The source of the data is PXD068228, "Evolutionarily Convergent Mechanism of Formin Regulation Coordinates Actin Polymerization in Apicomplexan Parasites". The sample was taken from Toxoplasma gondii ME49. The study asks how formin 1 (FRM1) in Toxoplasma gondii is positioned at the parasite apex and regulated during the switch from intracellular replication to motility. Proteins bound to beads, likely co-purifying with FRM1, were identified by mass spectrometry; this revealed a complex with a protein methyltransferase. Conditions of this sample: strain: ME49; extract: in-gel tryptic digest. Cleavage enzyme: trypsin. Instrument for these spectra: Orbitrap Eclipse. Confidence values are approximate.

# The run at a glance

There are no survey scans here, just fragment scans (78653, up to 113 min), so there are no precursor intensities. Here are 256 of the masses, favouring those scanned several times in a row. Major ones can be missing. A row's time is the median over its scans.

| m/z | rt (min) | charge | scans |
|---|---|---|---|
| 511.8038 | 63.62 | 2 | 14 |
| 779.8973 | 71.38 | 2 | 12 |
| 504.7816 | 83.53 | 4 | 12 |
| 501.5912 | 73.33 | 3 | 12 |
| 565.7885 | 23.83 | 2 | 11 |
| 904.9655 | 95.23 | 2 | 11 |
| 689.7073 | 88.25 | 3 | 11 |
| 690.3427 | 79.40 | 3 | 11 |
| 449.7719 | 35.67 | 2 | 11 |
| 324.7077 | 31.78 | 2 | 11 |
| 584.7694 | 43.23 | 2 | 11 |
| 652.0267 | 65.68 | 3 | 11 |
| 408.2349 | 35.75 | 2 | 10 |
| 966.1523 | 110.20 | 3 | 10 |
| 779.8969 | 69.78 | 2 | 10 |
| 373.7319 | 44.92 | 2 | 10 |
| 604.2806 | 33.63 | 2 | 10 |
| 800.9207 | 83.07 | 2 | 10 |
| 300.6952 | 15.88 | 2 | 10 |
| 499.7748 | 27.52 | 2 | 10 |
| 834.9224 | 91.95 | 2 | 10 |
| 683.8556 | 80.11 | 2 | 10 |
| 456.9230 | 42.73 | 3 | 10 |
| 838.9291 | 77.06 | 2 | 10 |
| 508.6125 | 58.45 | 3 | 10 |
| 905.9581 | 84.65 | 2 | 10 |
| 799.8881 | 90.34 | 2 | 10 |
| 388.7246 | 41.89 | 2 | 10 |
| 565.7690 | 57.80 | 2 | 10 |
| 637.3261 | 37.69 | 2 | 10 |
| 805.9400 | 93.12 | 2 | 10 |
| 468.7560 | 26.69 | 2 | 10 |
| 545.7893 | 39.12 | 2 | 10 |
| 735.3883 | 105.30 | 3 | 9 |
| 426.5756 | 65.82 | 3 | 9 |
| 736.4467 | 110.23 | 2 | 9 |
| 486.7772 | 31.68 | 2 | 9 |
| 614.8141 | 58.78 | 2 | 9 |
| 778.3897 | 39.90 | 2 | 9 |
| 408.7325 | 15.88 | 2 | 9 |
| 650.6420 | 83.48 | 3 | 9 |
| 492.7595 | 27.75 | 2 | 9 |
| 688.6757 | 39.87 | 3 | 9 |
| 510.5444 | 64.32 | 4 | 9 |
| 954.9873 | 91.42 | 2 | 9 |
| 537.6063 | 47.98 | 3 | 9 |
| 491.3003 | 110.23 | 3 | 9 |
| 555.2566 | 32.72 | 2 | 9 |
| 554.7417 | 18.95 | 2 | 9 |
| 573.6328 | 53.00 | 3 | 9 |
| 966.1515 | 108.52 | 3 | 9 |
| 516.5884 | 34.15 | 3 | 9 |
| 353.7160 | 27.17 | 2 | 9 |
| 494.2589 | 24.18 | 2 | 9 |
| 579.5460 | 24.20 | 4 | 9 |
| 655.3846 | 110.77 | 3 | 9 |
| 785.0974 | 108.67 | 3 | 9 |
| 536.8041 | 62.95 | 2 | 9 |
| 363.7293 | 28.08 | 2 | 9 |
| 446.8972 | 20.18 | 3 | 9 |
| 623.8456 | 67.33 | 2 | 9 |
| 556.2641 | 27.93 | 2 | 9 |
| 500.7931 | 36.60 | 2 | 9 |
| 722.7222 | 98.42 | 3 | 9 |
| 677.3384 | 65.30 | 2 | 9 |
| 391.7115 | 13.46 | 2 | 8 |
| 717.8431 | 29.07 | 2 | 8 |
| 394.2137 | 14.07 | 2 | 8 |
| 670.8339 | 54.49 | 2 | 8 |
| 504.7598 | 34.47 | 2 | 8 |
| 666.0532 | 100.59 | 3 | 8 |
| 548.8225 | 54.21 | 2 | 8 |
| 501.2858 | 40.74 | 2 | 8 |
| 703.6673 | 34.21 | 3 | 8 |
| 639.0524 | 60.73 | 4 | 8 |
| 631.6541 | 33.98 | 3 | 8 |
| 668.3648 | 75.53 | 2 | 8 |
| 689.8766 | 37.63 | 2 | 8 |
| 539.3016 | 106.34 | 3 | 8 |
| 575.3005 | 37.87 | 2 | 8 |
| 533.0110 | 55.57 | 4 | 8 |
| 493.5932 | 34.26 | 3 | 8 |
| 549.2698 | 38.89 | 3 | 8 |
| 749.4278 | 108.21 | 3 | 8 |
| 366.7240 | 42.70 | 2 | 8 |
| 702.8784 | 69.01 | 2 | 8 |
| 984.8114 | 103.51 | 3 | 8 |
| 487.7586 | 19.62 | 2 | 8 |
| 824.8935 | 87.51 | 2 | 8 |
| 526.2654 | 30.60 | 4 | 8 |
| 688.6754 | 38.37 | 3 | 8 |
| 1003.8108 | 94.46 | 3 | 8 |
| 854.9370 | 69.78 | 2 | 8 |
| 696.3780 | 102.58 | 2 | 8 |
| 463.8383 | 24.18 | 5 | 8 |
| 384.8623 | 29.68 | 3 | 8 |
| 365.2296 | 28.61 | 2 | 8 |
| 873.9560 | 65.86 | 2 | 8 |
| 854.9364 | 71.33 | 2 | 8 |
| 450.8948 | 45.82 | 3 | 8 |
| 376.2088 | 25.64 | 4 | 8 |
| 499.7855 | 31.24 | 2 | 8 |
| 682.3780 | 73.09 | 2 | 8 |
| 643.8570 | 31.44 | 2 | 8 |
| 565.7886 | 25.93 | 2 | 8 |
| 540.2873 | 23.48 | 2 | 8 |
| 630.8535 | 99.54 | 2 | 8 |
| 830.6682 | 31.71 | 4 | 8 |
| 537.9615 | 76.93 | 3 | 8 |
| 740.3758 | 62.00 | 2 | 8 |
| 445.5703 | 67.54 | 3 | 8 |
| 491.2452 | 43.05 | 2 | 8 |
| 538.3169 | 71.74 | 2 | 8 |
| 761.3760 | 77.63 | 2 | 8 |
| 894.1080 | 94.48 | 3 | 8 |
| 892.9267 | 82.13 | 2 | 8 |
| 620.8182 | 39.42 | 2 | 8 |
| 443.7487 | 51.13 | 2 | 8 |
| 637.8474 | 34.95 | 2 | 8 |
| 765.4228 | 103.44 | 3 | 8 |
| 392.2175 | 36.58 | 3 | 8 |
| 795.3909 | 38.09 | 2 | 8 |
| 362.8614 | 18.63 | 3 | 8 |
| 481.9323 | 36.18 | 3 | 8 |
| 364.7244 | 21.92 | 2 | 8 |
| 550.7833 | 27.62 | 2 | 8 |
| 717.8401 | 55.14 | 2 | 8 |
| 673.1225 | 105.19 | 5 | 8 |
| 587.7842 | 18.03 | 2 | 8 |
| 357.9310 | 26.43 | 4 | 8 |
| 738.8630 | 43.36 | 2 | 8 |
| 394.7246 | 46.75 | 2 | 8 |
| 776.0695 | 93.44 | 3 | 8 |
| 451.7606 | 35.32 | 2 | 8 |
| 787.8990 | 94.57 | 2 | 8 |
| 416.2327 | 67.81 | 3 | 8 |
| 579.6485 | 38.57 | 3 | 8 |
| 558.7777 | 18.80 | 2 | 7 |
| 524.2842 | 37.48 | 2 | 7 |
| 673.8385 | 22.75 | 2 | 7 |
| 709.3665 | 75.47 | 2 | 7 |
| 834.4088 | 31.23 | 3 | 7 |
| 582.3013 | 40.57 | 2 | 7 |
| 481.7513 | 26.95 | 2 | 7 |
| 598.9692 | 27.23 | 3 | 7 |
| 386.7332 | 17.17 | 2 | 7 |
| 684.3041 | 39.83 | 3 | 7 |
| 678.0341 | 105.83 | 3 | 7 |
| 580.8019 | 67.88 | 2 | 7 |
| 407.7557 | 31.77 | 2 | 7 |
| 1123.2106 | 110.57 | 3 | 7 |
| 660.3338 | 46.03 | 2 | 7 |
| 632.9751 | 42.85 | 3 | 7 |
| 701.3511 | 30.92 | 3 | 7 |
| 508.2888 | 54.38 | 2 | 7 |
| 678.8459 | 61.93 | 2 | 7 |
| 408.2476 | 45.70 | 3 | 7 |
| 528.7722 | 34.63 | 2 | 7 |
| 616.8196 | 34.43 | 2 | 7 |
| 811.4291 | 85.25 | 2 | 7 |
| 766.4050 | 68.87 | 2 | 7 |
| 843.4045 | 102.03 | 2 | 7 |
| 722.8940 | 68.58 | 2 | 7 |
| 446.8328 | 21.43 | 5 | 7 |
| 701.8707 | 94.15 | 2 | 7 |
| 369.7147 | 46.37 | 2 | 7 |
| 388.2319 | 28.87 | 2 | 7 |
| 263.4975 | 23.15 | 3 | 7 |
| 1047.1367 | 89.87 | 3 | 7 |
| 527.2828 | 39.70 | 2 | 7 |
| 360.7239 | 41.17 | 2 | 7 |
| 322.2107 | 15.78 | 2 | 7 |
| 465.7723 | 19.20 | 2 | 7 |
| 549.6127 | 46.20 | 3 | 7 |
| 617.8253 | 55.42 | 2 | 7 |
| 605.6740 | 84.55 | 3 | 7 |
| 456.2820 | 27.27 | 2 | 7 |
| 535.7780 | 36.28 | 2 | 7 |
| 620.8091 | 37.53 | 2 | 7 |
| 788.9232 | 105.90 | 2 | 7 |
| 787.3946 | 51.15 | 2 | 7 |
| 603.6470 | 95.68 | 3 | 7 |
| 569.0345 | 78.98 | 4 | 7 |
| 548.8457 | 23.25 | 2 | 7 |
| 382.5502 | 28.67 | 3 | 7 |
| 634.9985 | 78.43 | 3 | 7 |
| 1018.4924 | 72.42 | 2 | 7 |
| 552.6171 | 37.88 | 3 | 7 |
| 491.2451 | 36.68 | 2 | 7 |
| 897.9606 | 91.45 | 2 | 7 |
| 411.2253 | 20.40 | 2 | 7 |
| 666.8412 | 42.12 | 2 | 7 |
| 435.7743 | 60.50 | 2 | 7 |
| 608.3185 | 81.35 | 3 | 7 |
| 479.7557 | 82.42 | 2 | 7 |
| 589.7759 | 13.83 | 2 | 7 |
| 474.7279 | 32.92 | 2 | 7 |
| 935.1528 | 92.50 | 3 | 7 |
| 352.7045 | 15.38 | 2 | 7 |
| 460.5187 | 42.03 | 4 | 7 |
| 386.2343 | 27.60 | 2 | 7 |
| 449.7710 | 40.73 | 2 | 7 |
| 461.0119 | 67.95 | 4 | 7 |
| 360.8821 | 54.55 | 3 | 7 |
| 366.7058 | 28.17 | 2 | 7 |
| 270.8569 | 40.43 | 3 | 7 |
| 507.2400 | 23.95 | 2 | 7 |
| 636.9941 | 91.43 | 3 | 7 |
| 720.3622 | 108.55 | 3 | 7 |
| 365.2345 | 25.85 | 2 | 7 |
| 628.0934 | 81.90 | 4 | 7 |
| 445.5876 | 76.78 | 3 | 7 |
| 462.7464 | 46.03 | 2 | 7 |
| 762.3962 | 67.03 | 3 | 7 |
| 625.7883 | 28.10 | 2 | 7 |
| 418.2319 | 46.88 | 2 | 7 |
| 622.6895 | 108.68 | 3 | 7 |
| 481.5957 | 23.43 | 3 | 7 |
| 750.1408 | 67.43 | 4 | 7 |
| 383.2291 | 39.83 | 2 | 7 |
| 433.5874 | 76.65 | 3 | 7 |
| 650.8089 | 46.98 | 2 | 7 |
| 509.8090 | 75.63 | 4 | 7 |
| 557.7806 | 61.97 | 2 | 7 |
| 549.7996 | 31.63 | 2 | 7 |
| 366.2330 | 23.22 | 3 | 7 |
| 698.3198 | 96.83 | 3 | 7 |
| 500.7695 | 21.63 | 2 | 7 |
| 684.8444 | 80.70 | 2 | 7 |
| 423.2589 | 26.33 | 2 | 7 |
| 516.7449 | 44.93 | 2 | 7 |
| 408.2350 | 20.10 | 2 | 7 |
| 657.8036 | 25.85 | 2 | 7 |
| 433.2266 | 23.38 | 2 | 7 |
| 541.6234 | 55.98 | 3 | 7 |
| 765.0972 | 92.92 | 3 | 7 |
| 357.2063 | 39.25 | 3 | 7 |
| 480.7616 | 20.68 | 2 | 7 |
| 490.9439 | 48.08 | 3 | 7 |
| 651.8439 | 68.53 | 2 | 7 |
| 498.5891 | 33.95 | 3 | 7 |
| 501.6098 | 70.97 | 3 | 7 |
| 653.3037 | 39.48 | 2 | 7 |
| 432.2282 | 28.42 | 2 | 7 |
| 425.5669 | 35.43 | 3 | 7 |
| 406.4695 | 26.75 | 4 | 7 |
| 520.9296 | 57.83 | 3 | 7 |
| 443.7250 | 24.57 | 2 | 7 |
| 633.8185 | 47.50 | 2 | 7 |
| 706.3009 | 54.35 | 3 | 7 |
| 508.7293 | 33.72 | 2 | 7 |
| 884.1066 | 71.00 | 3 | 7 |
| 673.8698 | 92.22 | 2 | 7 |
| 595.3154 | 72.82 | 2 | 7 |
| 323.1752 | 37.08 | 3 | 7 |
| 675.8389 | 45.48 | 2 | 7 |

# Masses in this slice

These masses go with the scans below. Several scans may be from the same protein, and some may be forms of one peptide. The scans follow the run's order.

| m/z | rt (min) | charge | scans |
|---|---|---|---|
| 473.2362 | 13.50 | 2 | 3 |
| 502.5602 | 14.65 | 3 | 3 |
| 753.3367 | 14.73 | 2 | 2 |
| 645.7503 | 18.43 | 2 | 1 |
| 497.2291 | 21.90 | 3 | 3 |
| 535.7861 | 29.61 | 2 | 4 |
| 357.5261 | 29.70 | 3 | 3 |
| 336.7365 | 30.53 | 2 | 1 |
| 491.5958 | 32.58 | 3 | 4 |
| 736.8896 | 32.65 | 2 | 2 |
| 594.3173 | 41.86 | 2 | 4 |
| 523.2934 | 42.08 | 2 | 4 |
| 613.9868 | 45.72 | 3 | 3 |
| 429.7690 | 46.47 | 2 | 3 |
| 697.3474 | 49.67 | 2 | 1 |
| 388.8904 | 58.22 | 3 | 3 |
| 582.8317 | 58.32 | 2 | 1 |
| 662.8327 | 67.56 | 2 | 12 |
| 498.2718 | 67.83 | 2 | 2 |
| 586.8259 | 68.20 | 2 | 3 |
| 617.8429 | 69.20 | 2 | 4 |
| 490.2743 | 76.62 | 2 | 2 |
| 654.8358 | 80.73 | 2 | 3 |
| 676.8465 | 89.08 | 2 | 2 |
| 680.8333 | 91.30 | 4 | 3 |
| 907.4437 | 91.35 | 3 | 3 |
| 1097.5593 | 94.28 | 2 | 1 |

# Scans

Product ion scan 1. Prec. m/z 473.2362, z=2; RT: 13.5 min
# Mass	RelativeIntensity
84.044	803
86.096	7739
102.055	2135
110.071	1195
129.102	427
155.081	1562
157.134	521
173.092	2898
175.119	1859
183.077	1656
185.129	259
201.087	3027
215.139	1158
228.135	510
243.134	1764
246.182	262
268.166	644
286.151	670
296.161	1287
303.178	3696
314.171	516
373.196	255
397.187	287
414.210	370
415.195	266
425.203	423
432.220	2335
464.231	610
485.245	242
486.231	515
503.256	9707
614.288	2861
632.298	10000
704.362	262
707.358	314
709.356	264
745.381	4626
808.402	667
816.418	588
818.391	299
Peak annotations: 175.119 = y1 +R; 303.178 = y2 +Q; 432.220 = y3 +E; 503.256 = y4 +A; 632.298 = y5 +E; 745.381 = y6 +L; 373.196 = y6++; 816.418 = y7 +A; 201.087 = b2 +EA; 314.171 = b3 +L; 286.151 = y2-NH3; 414.210 = y3-H2O; 415.195 = y3-NH3; 485.245 = y4-H2O; 486.231 = y4-NH3; 614.288 = y5-H2O; 183.077 = b2-H2O; 296.161 = b3-H2O; 425.203 = b4-H2O; 102.055 = a1; 173.092 = a2; 464.231 = parent-H2O++; 157.134 = internal AL-CO; 185.129 = internal AL; 215.139 = internal LE-CO; 243.134 = internal LE; 84.044 = immonium E-H2O; 86.096 = immonium L/I
Putative peptide: EALEAEQR (prob. 99%)

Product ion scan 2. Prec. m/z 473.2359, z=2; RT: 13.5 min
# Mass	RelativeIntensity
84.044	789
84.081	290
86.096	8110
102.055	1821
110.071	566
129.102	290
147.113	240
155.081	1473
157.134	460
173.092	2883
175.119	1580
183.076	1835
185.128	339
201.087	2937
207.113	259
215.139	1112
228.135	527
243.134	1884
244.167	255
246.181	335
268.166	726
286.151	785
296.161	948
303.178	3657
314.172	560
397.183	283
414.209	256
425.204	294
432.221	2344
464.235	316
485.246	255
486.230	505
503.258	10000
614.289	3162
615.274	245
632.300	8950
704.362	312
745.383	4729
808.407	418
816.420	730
Same precursor as scan 1 and at about the same time. Recurring here: that scan's b3, y1, y2, y3, y4, y5, y6 and y7.
Peak annotations: 175.119 = y1 +R; 303.178 = y2 +Q; 432.221 = y3 +E; 503.258 = y4 +A; 632.300 = y5 +E; 745.383 = y6 +L; 816.420 = y7 +A; 201.087 = b2 +EA; 314.172 = b3 +L; 286.151 = y2-NH3; 414.209 = y3-H2O; 485.246 = y4-H2O; 486.230 = y4-NH3; 614.289 = y5-H2O; 615.274 = y5-NH3; 183.076 = b2-H2O; 296.161 = b3-H2O; 425.204 = b4-H2O; 102.055 = a1; 173.092 = a2; 464.235 = parent-H2O++; 157.134 = internal AL-CO; 185.128 = internal AL; 215.139 = internal LE-CO; 243.134 = internal LE; 84.044 = immonium E-H2O; 86.096 = immonium L/I
Putative peptide: EALEAEQR (prob. 99%)

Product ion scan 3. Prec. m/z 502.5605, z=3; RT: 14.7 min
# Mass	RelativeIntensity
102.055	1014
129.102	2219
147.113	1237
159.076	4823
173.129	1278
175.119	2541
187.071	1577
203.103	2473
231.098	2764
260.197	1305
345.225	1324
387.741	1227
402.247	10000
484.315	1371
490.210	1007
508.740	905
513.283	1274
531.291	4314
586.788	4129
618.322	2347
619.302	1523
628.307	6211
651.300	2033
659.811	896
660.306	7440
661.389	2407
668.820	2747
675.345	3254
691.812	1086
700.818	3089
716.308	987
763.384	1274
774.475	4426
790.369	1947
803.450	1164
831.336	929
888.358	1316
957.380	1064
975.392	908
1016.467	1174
Peak annotations: 175.119 = y1 +R; 345.225 = y3 +GI; 402.247 = y4 +G; 531.291 = y5 +E; 618.322 = y6 +S; 675.345 = y7 +G; 790.369 = y8 +D; 1016.467 = y10 +PE; 508.740 = y10++; 586.788 = y11++ +R; 660.306 = y12++ +M[Oxidation]; 187.071 = b2 +DA; 490.210 = b4 +M[Oxidation]R; 716.308 = b6 +PE; 831.336 = b7 +D; 888.358 = b8 +G; 975.392 = b9 +S; 513.283 = y5-H2O; 628.307 = y12-CH4SO++; 651.300 = y12-H2O++; 957.380 = b9-H2O; 159.076 = a2; 102.055 = immonium E
Putative peptide: DAM[Oxidation]RPEDGSEGGIR (prob. 99%)

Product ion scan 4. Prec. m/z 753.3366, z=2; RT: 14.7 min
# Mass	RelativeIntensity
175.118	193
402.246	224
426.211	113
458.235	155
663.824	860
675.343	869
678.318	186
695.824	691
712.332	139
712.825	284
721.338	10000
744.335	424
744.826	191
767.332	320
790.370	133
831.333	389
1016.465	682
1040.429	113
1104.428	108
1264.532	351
Same neutral mass as scan 3, in a different charge state and at about the same time. Shared peaks include that scan's b7, y1, y4, y7, y8 and y10.
Peak annotations: 175.118 = y1 +R; 402.246 = y4 +GGI; 675.343 = y7 +GSE; 790.370 = y8 +D; 1016.465 = y10 +PE; 695.824 = y13++ +AM[Oxidation]R; 831.333 = b7; 1104.428 = b10 +GSE; 663.824 = y13-CH4SO++; 426.211 = b4-CH4SO; 767.332 = b7-CH4SO; 1040.429 = b10-CH4SO; 721.338 = parent-CH4SO++; 744.335 = parent-H2O++; 744.826 = parent-NH3++
Putative peptide: DAM[Oxidation]RPEDGSEGGIR (prob. 90%)

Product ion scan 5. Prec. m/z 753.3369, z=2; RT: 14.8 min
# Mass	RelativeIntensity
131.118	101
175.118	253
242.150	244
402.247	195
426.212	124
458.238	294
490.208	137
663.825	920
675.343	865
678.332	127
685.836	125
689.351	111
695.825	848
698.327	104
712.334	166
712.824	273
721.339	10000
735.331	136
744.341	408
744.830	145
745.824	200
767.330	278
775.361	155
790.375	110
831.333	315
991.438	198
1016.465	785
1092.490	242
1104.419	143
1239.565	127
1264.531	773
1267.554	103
The same neutral mass as scan 3, in a different charge state and at about the same time. Recurring here: scan 3's b4, b7, y1, y4, y7, y8 and y10.
Peak annotations: 175.118 = y1 +R; 402.247 = y4 +GGI; 675.343 = y7 +GSE; 790.375 = y8 +D; 1016.465 = y10 +PE; 695.825 = y13++ +AM[Oxidation]R; 490.208 = b4; 831.333 = b7 +PED; 1104.419 = b10 +GSE; 663.825 = y13-CH4SO++; 426.212 = b4-CH4SO; 767.330 = b7-CH4SO; 1267.554 = b13-CH4SO; 721.339 = parent-CH4SO++; 744.341 = parent-H2O++; 744.830 = parent-NH3++
Putative peptide: DAM[Oxidation]RPEDGSEGGIR (prob. 90%)

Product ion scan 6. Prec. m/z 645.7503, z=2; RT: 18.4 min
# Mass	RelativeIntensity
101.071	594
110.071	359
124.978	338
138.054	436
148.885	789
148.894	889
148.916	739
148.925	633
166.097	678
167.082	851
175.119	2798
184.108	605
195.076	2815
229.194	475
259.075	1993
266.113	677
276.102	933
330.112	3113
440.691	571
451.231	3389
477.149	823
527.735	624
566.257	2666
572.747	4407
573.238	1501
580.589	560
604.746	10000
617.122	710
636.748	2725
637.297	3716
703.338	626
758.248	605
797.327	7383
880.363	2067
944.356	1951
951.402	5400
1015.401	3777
Peak annotations: 175.119 = y1 +R; 451.231 = y3 +FE; 566.257 = y4 +D; 637.297 = y5 +A; 797.327 = y6 +C[Carbamidomethyl]; 944.356 = y7 +M[Oxidation]; 1015.401 = y8 +A; 276.102 = b2 +QM[Oxidation]; 880.363 = y7-CH4SO; 951.402 = y8-CH4SO; 259.075 = b2-NH3; 330.112 = b3-NH3; 477.149 = b4-NH3; 101.071 = a1; 636.748 = parent-H2O++
Putative peptide: QM[Oxidation]AM[Oxidation]C[Carbamidomethyl]ADFER (prob. 99%)

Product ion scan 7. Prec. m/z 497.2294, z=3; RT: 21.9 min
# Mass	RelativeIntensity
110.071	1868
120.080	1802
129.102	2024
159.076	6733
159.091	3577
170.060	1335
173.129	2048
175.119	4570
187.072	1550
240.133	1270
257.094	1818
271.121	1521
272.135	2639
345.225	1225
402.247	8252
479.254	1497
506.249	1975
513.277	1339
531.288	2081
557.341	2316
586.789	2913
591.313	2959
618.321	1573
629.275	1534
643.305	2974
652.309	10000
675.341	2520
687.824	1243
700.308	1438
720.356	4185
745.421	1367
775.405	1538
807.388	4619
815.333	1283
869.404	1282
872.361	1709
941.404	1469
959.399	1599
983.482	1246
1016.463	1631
Against scan 4, this peptide measures about 15.99 Da lighter. Recurring here: that scan's y1, y4, y7 and y10. Shifted by that mass, divided by the ion's charge: that scan's b7 to 815.333, y13++ to 687.824.
Peak annotations: 175.119 = y1 +R; 345.225 = y3 +GI; 402.247 = y4 +G; 531.288 = y5 +E; 618.321 = y6 +S; 675.341 = y7 +G; 1016.463 = y10 +PED; 586.789 = y11++ +R; 652.309 = y12++ +M; 687.824 = y13++ +A; 187.072 = b2 +DA; 700.308 = b6; 815.333 = b7 +D; 872.361 = b8 +G; 959.399 = b9 +S; 513.277 = y5-H2O; 643.305 = y12-H2O++; 159.076 = a2
Putative peptide: DAMRPEDGSEGGIR (prob. 99%)

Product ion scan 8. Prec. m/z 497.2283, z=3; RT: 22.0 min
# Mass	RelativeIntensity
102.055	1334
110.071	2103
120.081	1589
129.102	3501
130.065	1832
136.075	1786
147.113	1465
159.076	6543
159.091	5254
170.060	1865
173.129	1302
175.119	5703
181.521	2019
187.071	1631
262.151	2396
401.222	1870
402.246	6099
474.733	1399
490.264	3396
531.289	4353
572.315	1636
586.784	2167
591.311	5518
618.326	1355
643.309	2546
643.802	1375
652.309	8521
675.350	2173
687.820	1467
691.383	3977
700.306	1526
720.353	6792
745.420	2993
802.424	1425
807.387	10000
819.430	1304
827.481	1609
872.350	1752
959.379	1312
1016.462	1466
Same precursor as scan 7 and at about the same time. Recurring here: that scan's y4, y5, y6, y7, y10, y11++, y12++ and y13++.
Peak annotations: 175.119 = y1 +R; 402.246 = y4 +GGI; 531.289 = y5 +E; 618.326 = y6 +S; 675.350 = y7 +G; 1016.462 = y10 +PED; 586.784 = y11++ +R; 652.309 = y12++ +M; 687.820 = y13++ +A; 187.071 = b2 +DA; 700.306 = b6; 872.350 = b8 +DG; 959.379 = b9 +S; 643.309 = y12-H2O++; 643.802 = y12-NH3++; 159.076 = a2; 102.055 = immonium E
Putative peptide: DAMRPEDGSEGGIR (prob. 99%)

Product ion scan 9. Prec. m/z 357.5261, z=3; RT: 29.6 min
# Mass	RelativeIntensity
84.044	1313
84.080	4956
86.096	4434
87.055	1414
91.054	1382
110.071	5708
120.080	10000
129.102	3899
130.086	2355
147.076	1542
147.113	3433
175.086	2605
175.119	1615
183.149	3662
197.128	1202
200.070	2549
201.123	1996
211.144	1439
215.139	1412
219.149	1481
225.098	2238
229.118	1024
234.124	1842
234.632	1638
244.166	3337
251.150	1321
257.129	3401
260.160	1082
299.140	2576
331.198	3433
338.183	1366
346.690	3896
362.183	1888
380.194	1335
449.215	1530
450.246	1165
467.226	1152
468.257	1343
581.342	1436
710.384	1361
Peak annotations: 147.113 = y1 +K; 244.166 = y2 +P; 331.198 = y3 +S; 468.257 = y4 +H; 234.632 = y4++; 581.342 = y5 +L; 710.384 = y6 +E; 129.102 = y1-H2O; 130.086 = y1-NH3; 450.246 = y4-H2O; 346.690 = y6-H2O++; 87.055 = a1; 234.124 = a2; 201.123 = internal VE-CO; 225.098 = internal HS; 229.118 = internal VE; 251.150 = internal LH; 338.183 = internal LHS; 362.183 = internal ELH-H2O; 380.194 = internal ELH; 467.226 = internal ELHS; 84.044 = immonium E-H2O; 84.080 = immonium K-NH3; 86.096 = immonium L/I; 110.071 = immonium H; 120.080 = immonium F
Putative peptide: NFVELHSPK (prob. 99%)

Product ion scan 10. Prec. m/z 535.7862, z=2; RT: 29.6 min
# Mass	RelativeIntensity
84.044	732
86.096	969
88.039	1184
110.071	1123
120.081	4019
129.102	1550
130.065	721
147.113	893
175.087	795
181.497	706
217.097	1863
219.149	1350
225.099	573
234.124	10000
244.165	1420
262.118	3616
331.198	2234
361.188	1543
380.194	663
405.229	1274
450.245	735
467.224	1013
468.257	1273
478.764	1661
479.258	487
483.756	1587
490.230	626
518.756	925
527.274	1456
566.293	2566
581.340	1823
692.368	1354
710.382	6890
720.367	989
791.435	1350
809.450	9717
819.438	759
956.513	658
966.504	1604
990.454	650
The same neutral mass as scan 9, at another charge and at about the same time. The peaks in common include that scan's y1, y2, y3, y4, y5 and y6.
Peak annotations: 147.113 = y1 +K; 244.165 = y2 +P; 331.198 = y3 +S; 468.257 = y4 +H; 581.340 = y5 +L; 710.382 = y6 +E; 809.450 = y7 +V; 405.229 = y7++; 956.513 = y8 +F; 478.764 = y8++; 262.118 = b2 +NF; 361.188 = b3 +V; 490.230 = b4 +E; 129.102 = y1-H2O; 450.245 = y4-H2O; 692.368 = y6-H2O; 791.435 = y7-H2O; 234.124 = a2; 527.274 = parent-NH3++; 225.099 = internal HS; 380.194 = internal ELH; 467.224 = internal ELHS; 479.258 = internal VELH; 84.044 = immonium E-H2O; 86.096 = immonium L/I; 110.071 = immonium H; 120.081 = immonium F
Putative peptide: NFVELHSPK (prob. 99%)

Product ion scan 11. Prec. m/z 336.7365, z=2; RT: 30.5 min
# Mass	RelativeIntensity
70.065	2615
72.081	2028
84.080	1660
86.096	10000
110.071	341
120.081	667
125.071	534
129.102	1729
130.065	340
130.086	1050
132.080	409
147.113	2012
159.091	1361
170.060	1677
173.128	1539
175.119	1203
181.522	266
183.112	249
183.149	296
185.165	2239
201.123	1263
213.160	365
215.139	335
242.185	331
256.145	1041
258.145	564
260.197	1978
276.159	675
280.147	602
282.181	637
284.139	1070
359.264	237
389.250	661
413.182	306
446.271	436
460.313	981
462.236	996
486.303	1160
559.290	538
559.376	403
Peak annotations: none made
Putative peptide: no reliable match

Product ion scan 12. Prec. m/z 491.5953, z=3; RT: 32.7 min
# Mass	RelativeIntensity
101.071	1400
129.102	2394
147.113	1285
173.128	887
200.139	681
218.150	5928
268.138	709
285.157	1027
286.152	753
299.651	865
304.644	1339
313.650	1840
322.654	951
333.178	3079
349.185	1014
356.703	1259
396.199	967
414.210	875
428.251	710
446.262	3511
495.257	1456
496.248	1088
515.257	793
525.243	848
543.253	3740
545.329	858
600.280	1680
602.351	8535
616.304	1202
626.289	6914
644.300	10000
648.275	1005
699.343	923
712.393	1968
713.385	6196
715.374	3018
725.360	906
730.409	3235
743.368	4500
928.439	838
Peak annotations: 147.113 = y1 +K; 218.150 = y2 +A; 333.178 = y3 +D; 446.262 = y4 +L; 545.329 = y5 +V; 602.351 = y6 +G; 730.409 = y7 +Q; 286.152 = b2 +ER; 414.210 = b3 +Q; 543.253 = b4 +E; 644.300 = b5 +T; 322.654 = b5++; 743.368 = b6 +V; 129.102 = y1-H2O; 200.139 = y2-H2O; 428.251 = y4-H2O; 712.393 = y7-H2O; 713.385 = y7-NH3; 356.703 = y7-H2O++; 268.138 = b2-H2O; 396.199 = b3-H2O; 525.243 = b4-H2O; 626.289 = b5-H2O; 313.650 = b5-H2O++; 725.360 = b6-H2O; 515.257 = a4; 616.304 = a5; 715.374 = a6; 285.157 = internal VQG; 101.071 = immonium Q
Putative peptide: ERQETVQGVLDAK (prob. 99%)

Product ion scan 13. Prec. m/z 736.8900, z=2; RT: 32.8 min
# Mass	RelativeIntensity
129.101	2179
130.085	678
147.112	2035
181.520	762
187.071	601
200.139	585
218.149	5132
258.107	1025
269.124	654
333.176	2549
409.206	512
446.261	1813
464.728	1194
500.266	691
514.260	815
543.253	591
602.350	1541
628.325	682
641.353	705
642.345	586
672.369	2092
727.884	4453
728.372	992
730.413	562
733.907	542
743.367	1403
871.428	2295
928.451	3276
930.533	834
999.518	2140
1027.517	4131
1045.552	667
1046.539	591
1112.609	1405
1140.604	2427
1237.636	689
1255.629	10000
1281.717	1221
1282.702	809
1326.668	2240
Same neutral mass as scan 12, in a different charge state and at about the same time. Shared peaks include that scan's b4, b6, y1, y2, y3, y4, y6 and y7.
Peak annotations: 147.112 = y1 +K; 218.149 = y2 +A; 333.176 = y3 +D; 446.261 = y4 +L; 602.350 = y6 +GV; 730.413 = y7 +Q; 930.533 = y9 +TV; 672.369 = y12++ +RQE; 543.253 = b4; 743.367 = b6 +TV; 871.428 = b7 +Q; 928.451 = b8 +G; 464.728 = b8++; 1027.517 = b9 +V; 514.260 = b9++; 1140.604 = b10 +L; 1255.629 = b11 +D; 628.325 = b11++; 1326.668 = b12 +A; 129.101 = y1-H2O; 130.085 = y1-NH3; 200.139 = y2-H2O; 269.124 = b2-NH3; 999.518 = a9; 1112.609 = a10; 727.884 = parent-H2O++; 728.372 = parent-NH3++; 187.071 = internal DA; 258.107 = internal QE
Putative peptide: ERQETVQGVLDAK (prob. 99%)

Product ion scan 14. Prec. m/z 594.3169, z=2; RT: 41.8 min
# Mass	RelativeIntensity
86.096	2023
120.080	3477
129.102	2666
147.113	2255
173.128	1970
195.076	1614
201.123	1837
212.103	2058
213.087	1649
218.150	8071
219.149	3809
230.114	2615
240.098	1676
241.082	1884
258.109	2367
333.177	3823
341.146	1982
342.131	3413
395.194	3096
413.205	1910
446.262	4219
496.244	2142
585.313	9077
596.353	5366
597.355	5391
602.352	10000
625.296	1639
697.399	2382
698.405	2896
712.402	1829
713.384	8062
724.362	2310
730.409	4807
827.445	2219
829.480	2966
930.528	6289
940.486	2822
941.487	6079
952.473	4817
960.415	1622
Relative to scan 12, the neutral mass is about 285.14 Da lighter. Shared peaks include that scan's y1, y2, y3, y4, y6 and y7. Shifted by that mass: scan 12's b4 to 258.109 (b2 here).
Peak annotations: 147.113 = y1 +K; 218.150 = y2 +A; 333.177 = y3 +D; 446.262 = y4 +L; 602.352 = y6 +GV; 730.409 = y7 +Q; 829.480 = y8 +V; 930.528 = y9 +T; 258.109 = b2 +QE; 129.102 = y1-H2O; 201.123 = y2-NH3; 712.402 = y7-H2O; 713.384 = y7-NH3; 240.098 = b2-H2O; 241.082 = b2-NH3; 341.146 = b3-H2O; 342.131 = b3-NH3; 625.296 = b6-H2O; 724.362 = b7-H2O; 952.473 = b9-H2O; 230.114 = a2; 585.313 = parent-H2O++; 86.096 = immonium L/I
Putative peptide: QETVQGVLDAK (prob. 99%)

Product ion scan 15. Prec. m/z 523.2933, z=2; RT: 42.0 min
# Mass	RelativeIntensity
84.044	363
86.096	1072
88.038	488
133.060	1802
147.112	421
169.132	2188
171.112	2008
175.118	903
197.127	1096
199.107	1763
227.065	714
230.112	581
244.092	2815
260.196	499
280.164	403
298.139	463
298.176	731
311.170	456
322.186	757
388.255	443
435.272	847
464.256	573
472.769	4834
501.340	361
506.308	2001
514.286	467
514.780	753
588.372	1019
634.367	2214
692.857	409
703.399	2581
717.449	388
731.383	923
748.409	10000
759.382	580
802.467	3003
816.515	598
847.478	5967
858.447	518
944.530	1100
Peak annotations: 175.118 = y1 +R; 322.186 = y2 +F; 435.272 = y3 +I; 506.308 = y4 +A; 634.367 = y5 +Q; 748.409 = y6 +N; 847.478 = y7 +V; 944.530 = y8 +P; 472.769 = y8++; 199.107 = b2 +TP; 298.176 = b3 +V; 731.383 = y6-NH3; 464.256 = y8-NH3++; 280.164 = b3-H2O; 171.112 = a2; 514.286 = parent-H2O++; 514.780 = parent-NH3++; 169.132 = internal PV-CO; 197.127 = internal PV; 311.170 = internal PVN; 84.044 = immonium Q-NH3; 86.096 = immonium L/I
Putative peptide: TPVNQAIFR (prob. 99%)

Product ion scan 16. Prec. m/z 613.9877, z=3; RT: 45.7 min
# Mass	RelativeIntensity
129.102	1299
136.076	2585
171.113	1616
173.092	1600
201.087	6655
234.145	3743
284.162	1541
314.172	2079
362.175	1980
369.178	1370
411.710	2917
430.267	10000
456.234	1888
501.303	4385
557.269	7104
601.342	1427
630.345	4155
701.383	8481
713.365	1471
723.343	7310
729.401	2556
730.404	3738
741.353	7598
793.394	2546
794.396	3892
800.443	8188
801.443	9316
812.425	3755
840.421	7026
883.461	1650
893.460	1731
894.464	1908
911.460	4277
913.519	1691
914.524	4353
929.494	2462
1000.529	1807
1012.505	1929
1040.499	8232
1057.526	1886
Peak annotations: 234.145 = y2 +SK; 430.267 = y4 +PV; 501.303 = y5 +A; 630.345 = y6 +E; 701.383 = y7 +A; 929.494 = y9 +EV; 1000.529 = y10 +A; 557.269 = b5; 741.353 = b7 +PS; 840.421 = b8 +V; 911.460 = b9 +A; 456.234 = b9++; 1040.499 = b10 +E; 129.102 = y1-H2O; 723.343 = b7-H2O; 362.175 = b7-H2O++; 411.710 = b8-H2O++; 812.425 = a8; 883.461 = a9; 1012.505 = a10; 171.113 = internal VA; 284.162 = internal PSV; 369.178 = internal EAAP
Putative peptide: REEAAPSVAEVAEAPVSK (prob. 99%)
Probable co-eluting peptide: EALLAQNAQLR [z=2] - 201.087 = b2; 314.172 = b3; 601.342 = y5; 729.401 = y6; 800.443 = y7; 913.519 = y8

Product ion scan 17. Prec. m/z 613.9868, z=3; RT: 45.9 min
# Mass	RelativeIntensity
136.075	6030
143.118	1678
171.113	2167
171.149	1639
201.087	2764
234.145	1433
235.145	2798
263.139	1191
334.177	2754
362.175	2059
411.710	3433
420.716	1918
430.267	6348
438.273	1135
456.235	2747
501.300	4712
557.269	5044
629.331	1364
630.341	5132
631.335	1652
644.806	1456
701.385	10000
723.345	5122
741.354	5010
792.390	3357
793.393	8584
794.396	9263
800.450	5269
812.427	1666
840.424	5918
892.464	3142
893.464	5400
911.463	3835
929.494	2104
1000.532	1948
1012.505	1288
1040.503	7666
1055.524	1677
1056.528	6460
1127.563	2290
The same precursor as scan 16 and at about the same time. Shared peaks include scan 16's b10, y2, y4, y5, y6, y7, y9 and y10.
Peak annotations: 234.145 = y2 +SK; 430.267 = y4 +PV; 501.300 = y5 +A; 630.341 = y6 +E; 701.385 = y7 +A; 800.450 = y8 +V; 929.494 = y9 +E; 1000.532 = y10 +A; 557.269 = b5; 741.354 = b7 +PS; 840.424 = b8 +V; 420.716 = b8++; 911.463 = b9 +A; 456.235 = b9++; 1040.503 = b10 +E; 723.345 = b7-H2O; 362.175 = b7-H2O++; 411.710 = b8-H2O++; 812.427 = a8; 1012.505 = a10; 143.118 = internal VA-CO; 171.113 = internal VA; 201.087 = internal EA
Putative peptide: REEAAPSVAEVAEAPVSK (prob. 99%)

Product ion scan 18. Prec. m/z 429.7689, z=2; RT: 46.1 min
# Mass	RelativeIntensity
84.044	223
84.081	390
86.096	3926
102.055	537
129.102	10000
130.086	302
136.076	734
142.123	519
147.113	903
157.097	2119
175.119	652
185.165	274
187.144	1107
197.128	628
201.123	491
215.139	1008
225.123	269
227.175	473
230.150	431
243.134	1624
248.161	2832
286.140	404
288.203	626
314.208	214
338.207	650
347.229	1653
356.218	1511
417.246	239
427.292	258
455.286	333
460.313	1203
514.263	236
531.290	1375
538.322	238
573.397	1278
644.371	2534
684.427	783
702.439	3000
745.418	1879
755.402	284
Peak annotations: 147.113 = y1 +K; 248.161 = y2 +T; 347.229 = y3 +V; 460.313 = y4 +L; 573.397 = y5 +L; 702.439 = y6 +E; 157.097 = b2 +GV; 286.140 = b3 +E; 130.086 = y1-NH3; 230.150 = y2-H2O; 684.427 = y6-H2O; 129.102 = a2; 201.123 = internal VT; 215.139 = internal EL-CO; 225.123 = internal EL-H2O; 227.175 = internal LL; 243.134 = internal EL; 314.208 = internal LVT; 338.207 = internal ELL-H2O; 356.218 = internal ELL; 427.292 = internal LLVT; 455.286 = internal VELL; 84.044 = immonium E-H2O; 84.081 = immonium K-NH3; 86.096 = immonium L/I; 102.055 = immonium E
Putative peptide: GVELLVTK (prob. 99%)

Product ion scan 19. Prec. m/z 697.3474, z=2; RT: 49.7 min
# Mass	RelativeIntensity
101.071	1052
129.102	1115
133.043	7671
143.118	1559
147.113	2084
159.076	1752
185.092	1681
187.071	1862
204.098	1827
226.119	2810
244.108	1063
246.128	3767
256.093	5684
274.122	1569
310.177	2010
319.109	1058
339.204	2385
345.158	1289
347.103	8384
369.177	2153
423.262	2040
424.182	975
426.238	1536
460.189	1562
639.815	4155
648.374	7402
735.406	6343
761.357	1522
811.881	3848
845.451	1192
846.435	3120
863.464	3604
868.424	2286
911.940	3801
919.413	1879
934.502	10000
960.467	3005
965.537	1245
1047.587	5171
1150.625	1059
Peak annotations: 147.113 = y1 +K; 310.177 = y2 +Y; 423.262 = y3 +L; 648.374 = y5 +PQ; 735.406 = y6 +S; 863.464 = y7 +Q; 934.502 = y8 +A; 1047.587 = y9 +L; 187.071 = b2 +DA; 347.103 = b3 +C[Carbamidomethyl]; 460.189 = b4 +L; 129.102 = y1-H2O; 845.451 = y7-H2O; 846.435 = y7-NH3; 159.076 = a2; 319.109 = a3; 185.092 = internal SP; 226.119 = internal PQ; 246.128 = internal C[Carbamidomethyl]L-CO; 274.122 = internal C[Carbamidomethyl]L; 339.204 = internal PQL; 345.158 = internal AC[Carbamidomethyl]L; 426.238 = internal SPQL; 101.071 = immonium Q; 133.043 = immonium C(cam)
Putative peptide: DAC[Carbamidomethyl]LAQSPQLYK (prob. 90%)

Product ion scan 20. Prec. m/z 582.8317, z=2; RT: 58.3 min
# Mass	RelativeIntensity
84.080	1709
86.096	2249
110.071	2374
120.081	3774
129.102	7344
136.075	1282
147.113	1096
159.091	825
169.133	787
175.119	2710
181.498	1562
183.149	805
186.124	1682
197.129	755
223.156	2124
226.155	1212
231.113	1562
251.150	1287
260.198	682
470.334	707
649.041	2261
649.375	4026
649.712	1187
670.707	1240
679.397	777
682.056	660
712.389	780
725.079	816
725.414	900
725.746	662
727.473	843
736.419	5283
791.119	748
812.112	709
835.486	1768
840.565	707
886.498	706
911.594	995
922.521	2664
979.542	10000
Peak annotations: 175.119 = y1 +R; 679.397 = y5; 736.419 = y6 +G; 835.486 = y7 +V; 922.521 = y8 +S; 979.542 = y9 +G; 186.124 = b2 +GK; 84.080 = immonium K-NH3; 86.096 = immonium L/I; 120.081 = immonium F
Putative peptide: GKGSVGFLMLR (prob. 99%)

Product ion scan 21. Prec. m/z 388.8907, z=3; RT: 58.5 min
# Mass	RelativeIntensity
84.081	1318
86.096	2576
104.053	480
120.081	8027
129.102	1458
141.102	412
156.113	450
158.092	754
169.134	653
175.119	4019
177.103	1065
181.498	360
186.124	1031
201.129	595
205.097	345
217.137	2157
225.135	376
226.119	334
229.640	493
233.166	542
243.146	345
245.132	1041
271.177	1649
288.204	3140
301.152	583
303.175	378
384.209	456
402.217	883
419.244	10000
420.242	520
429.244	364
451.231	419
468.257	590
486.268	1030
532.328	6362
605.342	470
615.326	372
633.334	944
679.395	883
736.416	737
The same neutral mass as scan 20, at another charge and at about the same time. The peaks in common include scan 20's b2, y1, y5 and y6.
Peak annotations: 175.119 = y1 +R; 288.204 = y2 +L; 419.244 = y3 +M; 532.328 = y4 +L; 679.395 = y5 +F; 736.416 = y6 +G; 186.124 = b2 +GK; 243.146 = b3 +G; 429.244 = b5 +SV; 486.268 = b6 +G; 633.334 = b7 +F; 158.092 = y1-NH3; 271.177 = y2-NH3; 402.217 = y3-NH3; 225.135 = b3-H2O; 226.119 = b3-NH3; 468.257 = b6-H2O; 615.326 = b7-H2O; 605.342 = a7; 177.103 = internal GF-CO; 205.097 = internal GF; 217.137 = internal LM-CO; 245.132 = internal LM; 301.152 = internal GSVG; 84.081 = immonium K-NH3; 86.096 = immonium L/I; 104.053 = immonium M; 120.081 = immonium F
Putative peptide: GKGSVGFLMLR (prob. 98%)

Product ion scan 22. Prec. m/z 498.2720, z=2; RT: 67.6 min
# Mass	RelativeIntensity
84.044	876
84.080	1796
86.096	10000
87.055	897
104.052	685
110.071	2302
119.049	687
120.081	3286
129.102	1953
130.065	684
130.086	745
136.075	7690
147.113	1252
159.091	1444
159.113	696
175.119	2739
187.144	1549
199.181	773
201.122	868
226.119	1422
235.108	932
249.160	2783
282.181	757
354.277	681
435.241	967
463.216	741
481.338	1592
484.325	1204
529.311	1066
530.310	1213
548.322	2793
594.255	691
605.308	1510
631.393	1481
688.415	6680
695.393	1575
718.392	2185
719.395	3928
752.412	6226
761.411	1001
Peak annotations: 175.119 = y1 +R; 435.241 = y3 +M[Oxidation]L; 548.322 = y4 +L; 695.393 = y5 +F; 752.412 = y6 +G; 484.325 = y4-CH4SO; 530.310 = y4-H2O; 631.393 = y5-CH4SO; 688.415 = y6-CH4SO; 226.119 = b3-H2O; 86.096 = immonium L/I; 104.052 = immonium M; 120.081 = immonium F
Putative peptide: GSVGFLM[Oxidation]LR (prob. 99%)

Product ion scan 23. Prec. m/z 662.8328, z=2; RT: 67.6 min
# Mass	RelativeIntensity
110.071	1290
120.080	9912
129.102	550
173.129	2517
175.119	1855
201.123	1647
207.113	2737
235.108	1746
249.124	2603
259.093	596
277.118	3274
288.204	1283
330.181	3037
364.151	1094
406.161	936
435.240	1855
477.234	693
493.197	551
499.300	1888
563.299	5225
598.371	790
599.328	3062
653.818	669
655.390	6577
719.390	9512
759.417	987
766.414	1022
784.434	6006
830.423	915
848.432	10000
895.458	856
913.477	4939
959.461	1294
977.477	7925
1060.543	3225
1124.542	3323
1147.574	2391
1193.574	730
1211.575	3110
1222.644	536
Peak annotations: 175.119 = y1 +R; 288.204 = y2 +L; 435.240 = y3 +M[Oxidation]; 563.299 = y4 +Q; 719.390 = y6 +GV; 848.432 = y7 +E; 977.477 = y8 +E; 1124.542 = y9 +F; 1211.575 = y10 +S; 201.123 = b2 +LS; 477.234 = b4 +FE; 499.300 = y4-CH4SO; 598.371 = y5-CH4SO; 655.390 = y6-CH4SO; 784.434 = y7-CH4SO; 830.423 = y7-H2O; 913.477 = y8-CH4SO; 959.461 = y8-H2O; 1060.543 = y9-CH4SO; 1147.574 = y10-CH4SO; 1193.574 = y10-H2O; 330.181 = b3-H2O; 173.129 = a2; 207.113 = internal SF-CO; 235.108 = internal SF; 249.124 = internal FE-CO; 259.093 = internal EE; 277.118 = internal FE; 364.151 = internal SFE; 406.161 = internal FEE; 493.197 = internal SFEE; 120.080 = immonium F
Putative peptide: LSFEEGVQM[Oxidation]LR (prob. 99%)

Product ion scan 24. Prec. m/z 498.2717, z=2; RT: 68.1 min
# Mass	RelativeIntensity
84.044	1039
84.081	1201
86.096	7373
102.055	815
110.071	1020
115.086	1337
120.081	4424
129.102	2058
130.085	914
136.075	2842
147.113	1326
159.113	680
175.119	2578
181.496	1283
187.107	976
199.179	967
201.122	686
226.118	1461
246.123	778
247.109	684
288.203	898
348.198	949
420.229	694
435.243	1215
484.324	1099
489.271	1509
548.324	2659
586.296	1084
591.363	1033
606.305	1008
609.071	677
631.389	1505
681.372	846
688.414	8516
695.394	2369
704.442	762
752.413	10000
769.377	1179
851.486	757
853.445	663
Same precursor as scan 22 and at about the same time. Recurring here: that scan's y1, y3, y4, y5 and y6.
Peak annotations: 175.119 = y1 +R; 288.203 = y2 +L; 435.243 = y3 +M[Oxidation]; 548.324 = y4 +L; 695.394 = y5 +F; 348.198 = y5++; 752.413 = y6 +G; 851.486 = y7 +V; 484.324 = y4-CH4SO; 688.414 = y6-CH4SO; 226.118 = b3-H2O; 489.271 = parent-H2O++; 159.113 = internal SV-CO; 187.107 = internal SV; 86.096 = immonium L/I; 120.081 = immonium F
Putative peptide: GSVGFLM[Oxidation]LR (prob. 99%)

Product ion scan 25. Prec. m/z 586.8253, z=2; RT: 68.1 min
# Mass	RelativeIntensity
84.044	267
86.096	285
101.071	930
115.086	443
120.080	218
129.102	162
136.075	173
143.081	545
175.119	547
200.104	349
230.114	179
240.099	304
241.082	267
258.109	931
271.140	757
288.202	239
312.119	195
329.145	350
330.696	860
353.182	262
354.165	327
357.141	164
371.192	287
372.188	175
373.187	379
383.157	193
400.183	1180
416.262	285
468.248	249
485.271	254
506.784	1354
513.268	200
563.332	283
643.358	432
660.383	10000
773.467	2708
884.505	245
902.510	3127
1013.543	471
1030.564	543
Peak annotations: 175.119 = y1 +R; 288.202 = y2 +L; 416.262 = y3 +Q; 563.332 = y4 +F; 660.383 = y5 +P; 330.696 = y5++; 773.467 = y6 +L; 902.510 = y7 +E; 1030.564 = y8 +Q; 143.081 = b2 +AA; 271.140 = b3 +Q; 400.183 = b4 +E; 513.268 = b5 +L; 643.358 = y5-NH3; 884.505 = y7-H2O; 1013.543 = y8-NH3; 506.784 = y8-H2O++; 383.157 = b4-NH3; 115.086 = a2; 372.188 = a4; 485.271 = a5; 200.104 = internal AQ; 230.114 = internal QE-CO; 240.099 = internal QE-H2O; 258.109 = internal QE; 329.145 = internal AQE; 353.182 = internal QEL-H2O; 371.192 = internal QEL; 373.187 = internal PFQ; 468.248 = internal QELP; 84.044 = immonium E-H2O; 86.096 = immonium L/I; 101.071 = immonium Q; 120.080 = immonium F
Putative peptide: AAQELPFQLR (prob. 99%)

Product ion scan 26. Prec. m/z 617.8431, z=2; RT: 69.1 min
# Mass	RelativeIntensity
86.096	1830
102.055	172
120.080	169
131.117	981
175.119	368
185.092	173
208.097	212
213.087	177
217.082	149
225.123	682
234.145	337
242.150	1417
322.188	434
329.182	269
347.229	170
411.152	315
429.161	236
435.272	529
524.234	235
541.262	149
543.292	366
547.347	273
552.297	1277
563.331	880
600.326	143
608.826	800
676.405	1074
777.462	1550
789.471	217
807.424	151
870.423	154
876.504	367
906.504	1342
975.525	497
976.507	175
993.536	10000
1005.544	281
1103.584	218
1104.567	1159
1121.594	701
Peak annotations: 175.119 = y1 +R; 322.188 = y2 +F; 435.272 = y3 +L; 563.331 = y4 +Q; 777.462 = y6 +TL; 906.504 = y7 +E; 993.536 = y8 +S; 1121.594 = y9 +Q; 242.150 = b2 +IQ; 329.182 = b3 +S; 975.525 = y8-H2O; 976.507 = y8-NH3; 1103.584 = y9-H2O; 1104.567 = y9-NH3; 552.297 = y9-H2O++; 225.123 = b2-NH3; 541.262 = b5-H2O; 217.082 = internal SE; 86.096 = immonium L/I; 102.055 = immonium E; 120.080 = immonium F
Putative peptide: IQSETLQLFR (prob. 99%)

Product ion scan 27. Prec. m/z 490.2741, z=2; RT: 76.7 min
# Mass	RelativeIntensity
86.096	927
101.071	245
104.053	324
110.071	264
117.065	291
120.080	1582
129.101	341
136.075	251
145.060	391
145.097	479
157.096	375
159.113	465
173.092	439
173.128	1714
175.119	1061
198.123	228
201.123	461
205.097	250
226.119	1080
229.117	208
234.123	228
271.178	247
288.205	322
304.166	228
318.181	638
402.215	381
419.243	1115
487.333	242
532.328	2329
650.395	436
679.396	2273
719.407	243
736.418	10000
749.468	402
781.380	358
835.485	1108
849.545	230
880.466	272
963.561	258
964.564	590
Against scan 24, this peptide measures about 16.00 Da lighter. The peaks in common include that scan's y1 and y2. Shifted by that mass: that scan's y3 to 419.243, y4 to 532.328, y5 to 679.396, y6 to 736.418, y7 to 835.485.
Peak annotations: 175.119 = y1 +R; 288.205 = y2 +L; 419.243 = y3 +M; 532.328 = y4 +L; 679.396 = y5 +F; 736.418 = y6 +G; 835.485 = y7 +V; 145.060 = b2 +GS; 271.178 = y2-NH3; 402.215 = y3-NH3; 226.119 = b3-H2O; 117.065 = a2; 129.101 = internal VG-CO; 157.096 = internal VG; 205.097 = internal GF; 304.166 = internal VGF; 318.181 = internal GFL; 86.096 = immonium L/I; 104.053 = immonium M; 120.080 = immonium F
Putative peptide: GSVGFLMLR (prob. 99%)

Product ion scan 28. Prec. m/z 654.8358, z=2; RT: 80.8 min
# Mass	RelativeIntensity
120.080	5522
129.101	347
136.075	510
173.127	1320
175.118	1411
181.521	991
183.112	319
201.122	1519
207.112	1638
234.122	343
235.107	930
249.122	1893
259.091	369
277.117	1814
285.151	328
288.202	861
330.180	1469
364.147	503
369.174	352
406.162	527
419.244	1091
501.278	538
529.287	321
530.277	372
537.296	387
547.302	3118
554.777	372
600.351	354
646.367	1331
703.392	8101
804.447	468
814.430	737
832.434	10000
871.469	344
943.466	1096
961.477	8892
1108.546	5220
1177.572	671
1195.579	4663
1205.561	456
Against scan 23, the neutral mass is about 15.99 Da lighter. The peaks in common include scan 23's b2, y1 and y2. Moved by the same mass: that scan's y3 to 419.244, y4 to 547.302, y6 to 703.392, y7 to 832.434, y8 to 961.477.
Peak annotations: 175.118 = y1 +R; 288.202 = y2 +L; 419.244 = y3 +M; 547.302 = y4 +Q; 646.367 = y5 +V; 703.392 = y6 +G; 832.434 = y7 +E; 961.477 = y8 +E; 1108.546 = y9 +F; 554.777 = y9++; 1195.579 = y10 +S; 201.122 = b2 +LS; 530.277 = y4-NH3; 814.430 = y7-H2O; 943.466 = y8-H2O; 1177.572 = y10-H2O; 183.112 = b2-H2O; 330.180 = b3-H2O; 173.127 = a2; 207.112 = internal SF-CO; 235.107 = internal SF; 249.122 = internal FE-CO; 259.091 = internal EE; 277.117 = internal FE; 364.147 = internal SFE; 406.162 = internal FEE; 120.080 = immonium F
Putative peptide: LSFEEGVQMLR (prob. 99%)

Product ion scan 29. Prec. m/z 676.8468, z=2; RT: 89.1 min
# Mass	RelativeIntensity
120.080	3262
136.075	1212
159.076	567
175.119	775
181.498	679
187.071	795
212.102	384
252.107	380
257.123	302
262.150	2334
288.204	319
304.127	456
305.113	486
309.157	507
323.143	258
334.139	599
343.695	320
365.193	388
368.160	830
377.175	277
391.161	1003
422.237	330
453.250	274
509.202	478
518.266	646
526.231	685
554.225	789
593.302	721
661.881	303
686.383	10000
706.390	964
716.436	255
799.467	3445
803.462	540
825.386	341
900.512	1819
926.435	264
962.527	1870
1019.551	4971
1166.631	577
Peak annotations: 175.119 = y1 +R; 262.150 = y2 +S; 377.175 = y3 +D; 686.383 = y6 +PVI; 343.695 = y6++; 799.467 = y7 +L; 962.527 = y8 +Y; 1019.551 = y9 +G; 187.071 = b2 +DA; 334.139 = b3 +F; 391.161 = b4 +G; 554.225 = b5 +Y; 159.076 = a2; 526.231 = a5; 368.160 = internal FGY; 120.080 = immonium F; 136.075 = immonium Y
Putative peptide: DAFGYLPVIDSR (prob. 99%)

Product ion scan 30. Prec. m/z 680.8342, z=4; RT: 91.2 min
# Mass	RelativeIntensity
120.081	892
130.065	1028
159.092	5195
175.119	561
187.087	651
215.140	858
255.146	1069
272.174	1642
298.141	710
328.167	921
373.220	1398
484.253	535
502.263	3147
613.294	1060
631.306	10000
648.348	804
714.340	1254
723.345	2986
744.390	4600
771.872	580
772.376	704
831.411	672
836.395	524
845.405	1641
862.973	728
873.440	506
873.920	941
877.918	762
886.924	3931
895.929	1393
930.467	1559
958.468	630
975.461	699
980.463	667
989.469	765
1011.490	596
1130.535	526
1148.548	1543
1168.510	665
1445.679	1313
Peak annotations: 175.119 = y1 +R; 272.174 = y2 +P; 373.220 = y3 +T; 502.263 = y4 +E; 631.306 = y5 +E; 744.390 = y6 +I; 930.467 = y7 +W; 1011.490 = b8; 1148.548 = b9 +H; 1445.679 = b12 +PAE; 723.345 = b12++; 771.872 = b13++ +P; 845.405 = b14++ +F; 895.929 = b15++ +T; 255.146 = y2-NH3; 484.253 = y4-H2O; 1130.535 = b9-H2O; 714.340 = b12-H2O++; 836.395 = b14-H2O++; 886.924 = b15-H2O++; 980.463 = b16-NH3++; 215.140 = a2; 298.141 = internal PAE; 120.081 = immonium F; 159.092 = immonium W; 772.376 = b13++ isotope
Putative peptide: EIDLFHQQHPAEPFTWIEETPR (prob. 99%)

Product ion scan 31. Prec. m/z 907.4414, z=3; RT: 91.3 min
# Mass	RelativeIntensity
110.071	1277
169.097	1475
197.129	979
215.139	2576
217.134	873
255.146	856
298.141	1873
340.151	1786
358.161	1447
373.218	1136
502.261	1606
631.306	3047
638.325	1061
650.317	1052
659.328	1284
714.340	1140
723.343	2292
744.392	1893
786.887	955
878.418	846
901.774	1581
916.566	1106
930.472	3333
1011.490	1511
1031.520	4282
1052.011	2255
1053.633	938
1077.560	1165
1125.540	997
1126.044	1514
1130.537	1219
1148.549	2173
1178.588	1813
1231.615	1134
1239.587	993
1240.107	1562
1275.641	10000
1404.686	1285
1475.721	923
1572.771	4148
Same neutral mass as scan 30, at another charge and at about the same time. Recurring here: scan 30's b8, b9, b12++, y3, y4, y5, y6 and y7.
Peak annotations: 373.218 = y3 +TPR; 502.261 = y4 +E; 631.306 = y5 +E; 744.392 = y6 +I; 930.472 = y7 +W; 1031.520 = y8 +T; 1178.588 = y9 +F; 1275.641 = y10 +P; 638.325 = y10++; 1404.686 = y11 +E; 1475.721 = y12 +A; 1572.771 = y13 +P; 786.887 = y13++; 1052.011 = y17++; 1125.540 = y18++ +F; 1239.587 = y20++ +DL; 358.161 = b3 +EID; 1011.490 = b8; 1148.549 = b9 +H; 723.343 = b12++ +PAE; 255.146 = y2-NH3; 340.151 = b3-H2O; 1130.537 = b9-H2O; 650.317 = b11-NH3++; 714.340 = b12-H2O++; 215.139 = a2; 901.774 = parent-NH3+++; 169.097 = internal PA; 298.141 = internal PAE; 110.071 = immonium H; 1126.044 = y18++ isotope
Putative peptide: EIDLFHQQHPAEPFTWIEETPR (prob. 99%)

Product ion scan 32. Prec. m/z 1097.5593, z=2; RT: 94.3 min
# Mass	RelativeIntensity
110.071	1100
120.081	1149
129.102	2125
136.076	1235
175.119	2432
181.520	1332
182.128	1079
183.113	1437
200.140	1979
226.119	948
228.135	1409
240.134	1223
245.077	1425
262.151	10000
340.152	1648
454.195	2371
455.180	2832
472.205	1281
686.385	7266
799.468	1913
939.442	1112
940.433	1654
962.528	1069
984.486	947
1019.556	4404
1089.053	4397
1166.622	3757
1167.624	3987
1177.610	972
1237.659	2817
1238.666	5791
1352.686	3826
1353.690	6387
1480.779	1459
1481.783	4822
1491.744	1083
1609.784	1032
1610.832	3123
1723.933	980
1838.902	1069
Against scan 29, the neutral mass is about 841.42 Da heavier. Shared peaks include that scan's y1, y2, y6, y7, y8 and y9.
Peak annotations: 175.119 = y1 +R; 262.151 = y2 +S; 686.385 = y6; 799.468 = y7 +L; 962.528 = y8 +Y; 1019.556 = y9 +G; 1166.622 = y10 +F; 1237.659 = y11 +A; 1352.686 = y12 +D; 1480.779 = y13 +K; 228.135 = b2 +QV; 472.205 = b4 +ED; 340.152 = b3-NH3; 454.195 = b4-H2O; 455.180 = b4-NH3; 939.442 = b8-H2O; 940.433 = b8-NH3; 200.140 = a2; 1089.053 = parent-NH3++; 245.077 = internal ED; 120.081 = immonium F; 136.076 = immonium Y; 1167.624 = y10 isotope
Putative peptide: QVEDLEKDAFGYLPVIDSR (prob. 99%)

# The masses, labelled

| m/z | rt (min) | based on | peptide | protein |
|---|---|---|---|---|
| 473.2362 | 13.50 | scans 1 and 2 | EALEAEQR | aspartate--tRNA ligase (S8F9A0) |
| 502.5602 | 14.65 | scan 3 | DAM[Oxidation]RPEDGSEGGIR | aspartate--tRNA ligase (S8F9A0) |
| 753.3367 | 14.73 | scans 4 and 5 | DAM[Oxidation]RPEDGSEGGIR | aspartate--tRNA ligase (S8F9A0) |
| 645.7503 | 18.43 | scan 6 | QM[Oxidation]AM[Oxidation]C[Carbamidomethyl]ADFER | aspartate--tRNA ligase (S8F9A0) |
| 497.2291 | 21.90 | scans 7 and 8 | DAMRPEDGSEGGIR | aspartate--tRNA ligase (S8F9A0) |
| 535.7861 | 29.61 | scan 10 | NFVELHSPK | aspartate--tRNA ligase (S8F9A0) |
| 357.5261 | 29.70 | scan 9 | NFVELHSPK | aspartate--tRNA ligase (S8F9A0) |
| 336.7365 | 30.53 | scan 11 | unlabelled | - |
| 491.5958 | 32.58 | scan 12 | ERQETVQGVLDAK | aspartate--tRNA ligase (S8F9A0) |
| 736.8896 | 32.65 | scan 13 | ERQETVQGVLDAK | aspartate--tRNA ligase (S8F9A0) |
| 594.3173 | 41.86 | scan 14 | QETVQGVLDAK | aspartate--tRNA ligase (S8F9A0) |
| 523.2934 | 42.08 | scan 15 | TPVNQAIFR | aspartate--tRNA ligase (S8F9A0) |
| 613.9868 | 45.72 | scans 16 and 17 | REEAAPSVAEVAEAPVSK | aspartate--tRNA ligase (S8F9A0) |
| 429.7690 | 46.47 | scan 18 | GVELLVTK | aspartate--tRNA ligase (S8F9A0) |
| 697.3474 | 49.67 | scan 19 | DAC[Carbamidomethyl]LAQSPQLYK | aspartate--tRNA ligase (S8F9A0) |
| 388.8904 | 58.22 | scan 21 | GKGSVGFLMLR | aspartate--tRNA ligase (S8F9A0) |
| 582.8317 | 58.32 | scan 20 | GKGSVGFLMLR | aspartate--tRNA ligase (S8F9A0) |
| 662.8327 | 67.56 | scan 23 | LSFEEGVQM[Oxidation]LR | aspartate--tRNA ligase (S8F9A0) |
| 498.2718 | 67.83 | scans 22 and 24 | GSVGFLM[Oxidation]LR | aspartate--tRNA ligase (S8F9A0) |
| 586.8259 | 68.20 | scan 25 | AAQELPFQLR | aspartate--tRNA ligase (S8F9A0) |
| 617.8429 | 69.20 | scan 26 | IQSETLQLFR | aspartate--tRNA ligase (S8F9A0) |
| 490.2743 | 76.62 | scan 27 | GSVGFLMLR | aspartate--tRNA ligase (S8F9A0) |
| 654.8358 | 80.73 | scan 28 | LSFEEGVQMLR | aspartate--tRNA ligase (S8F9A0) |
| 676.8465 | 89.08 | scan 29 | DAFGYLPVIDSR | aspartate--tRNA ligase (S8F9A0) |
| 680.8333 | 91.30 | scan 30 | EIDLFHQQHPAEPFTWIEETPR | aspartate--tRNA ligase (S8F9A0) |
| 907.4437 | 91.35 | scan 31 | EIDLFHQQHPAEPFTWIEETPR | aspartate--tRNA ligase (S8F9A0) |
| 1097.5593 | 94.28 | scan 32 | QVEDLEKDAFGYLPVIDSR | aspartate--tRNA ligase (S8F9A0) |

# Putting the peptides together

- Scans 1, 2, 3, 4, 5, 6, 7, 8, 9, 10, 12, 13, 14, 15, 16, 17, 18, 19, 20, 21, 22, 23, 24, 25, 26, 27, 28, 29, 30, 31 and 32: 18 peptides of aspartate--tRNA ligase (TGME49_202530, S8F9A0). These scans cover residues 237-254, 275-282, 291-309, 341-364, 404-411, 418-441, 457-475, 482-490, 511-532 and 592-624 of its 773 residues.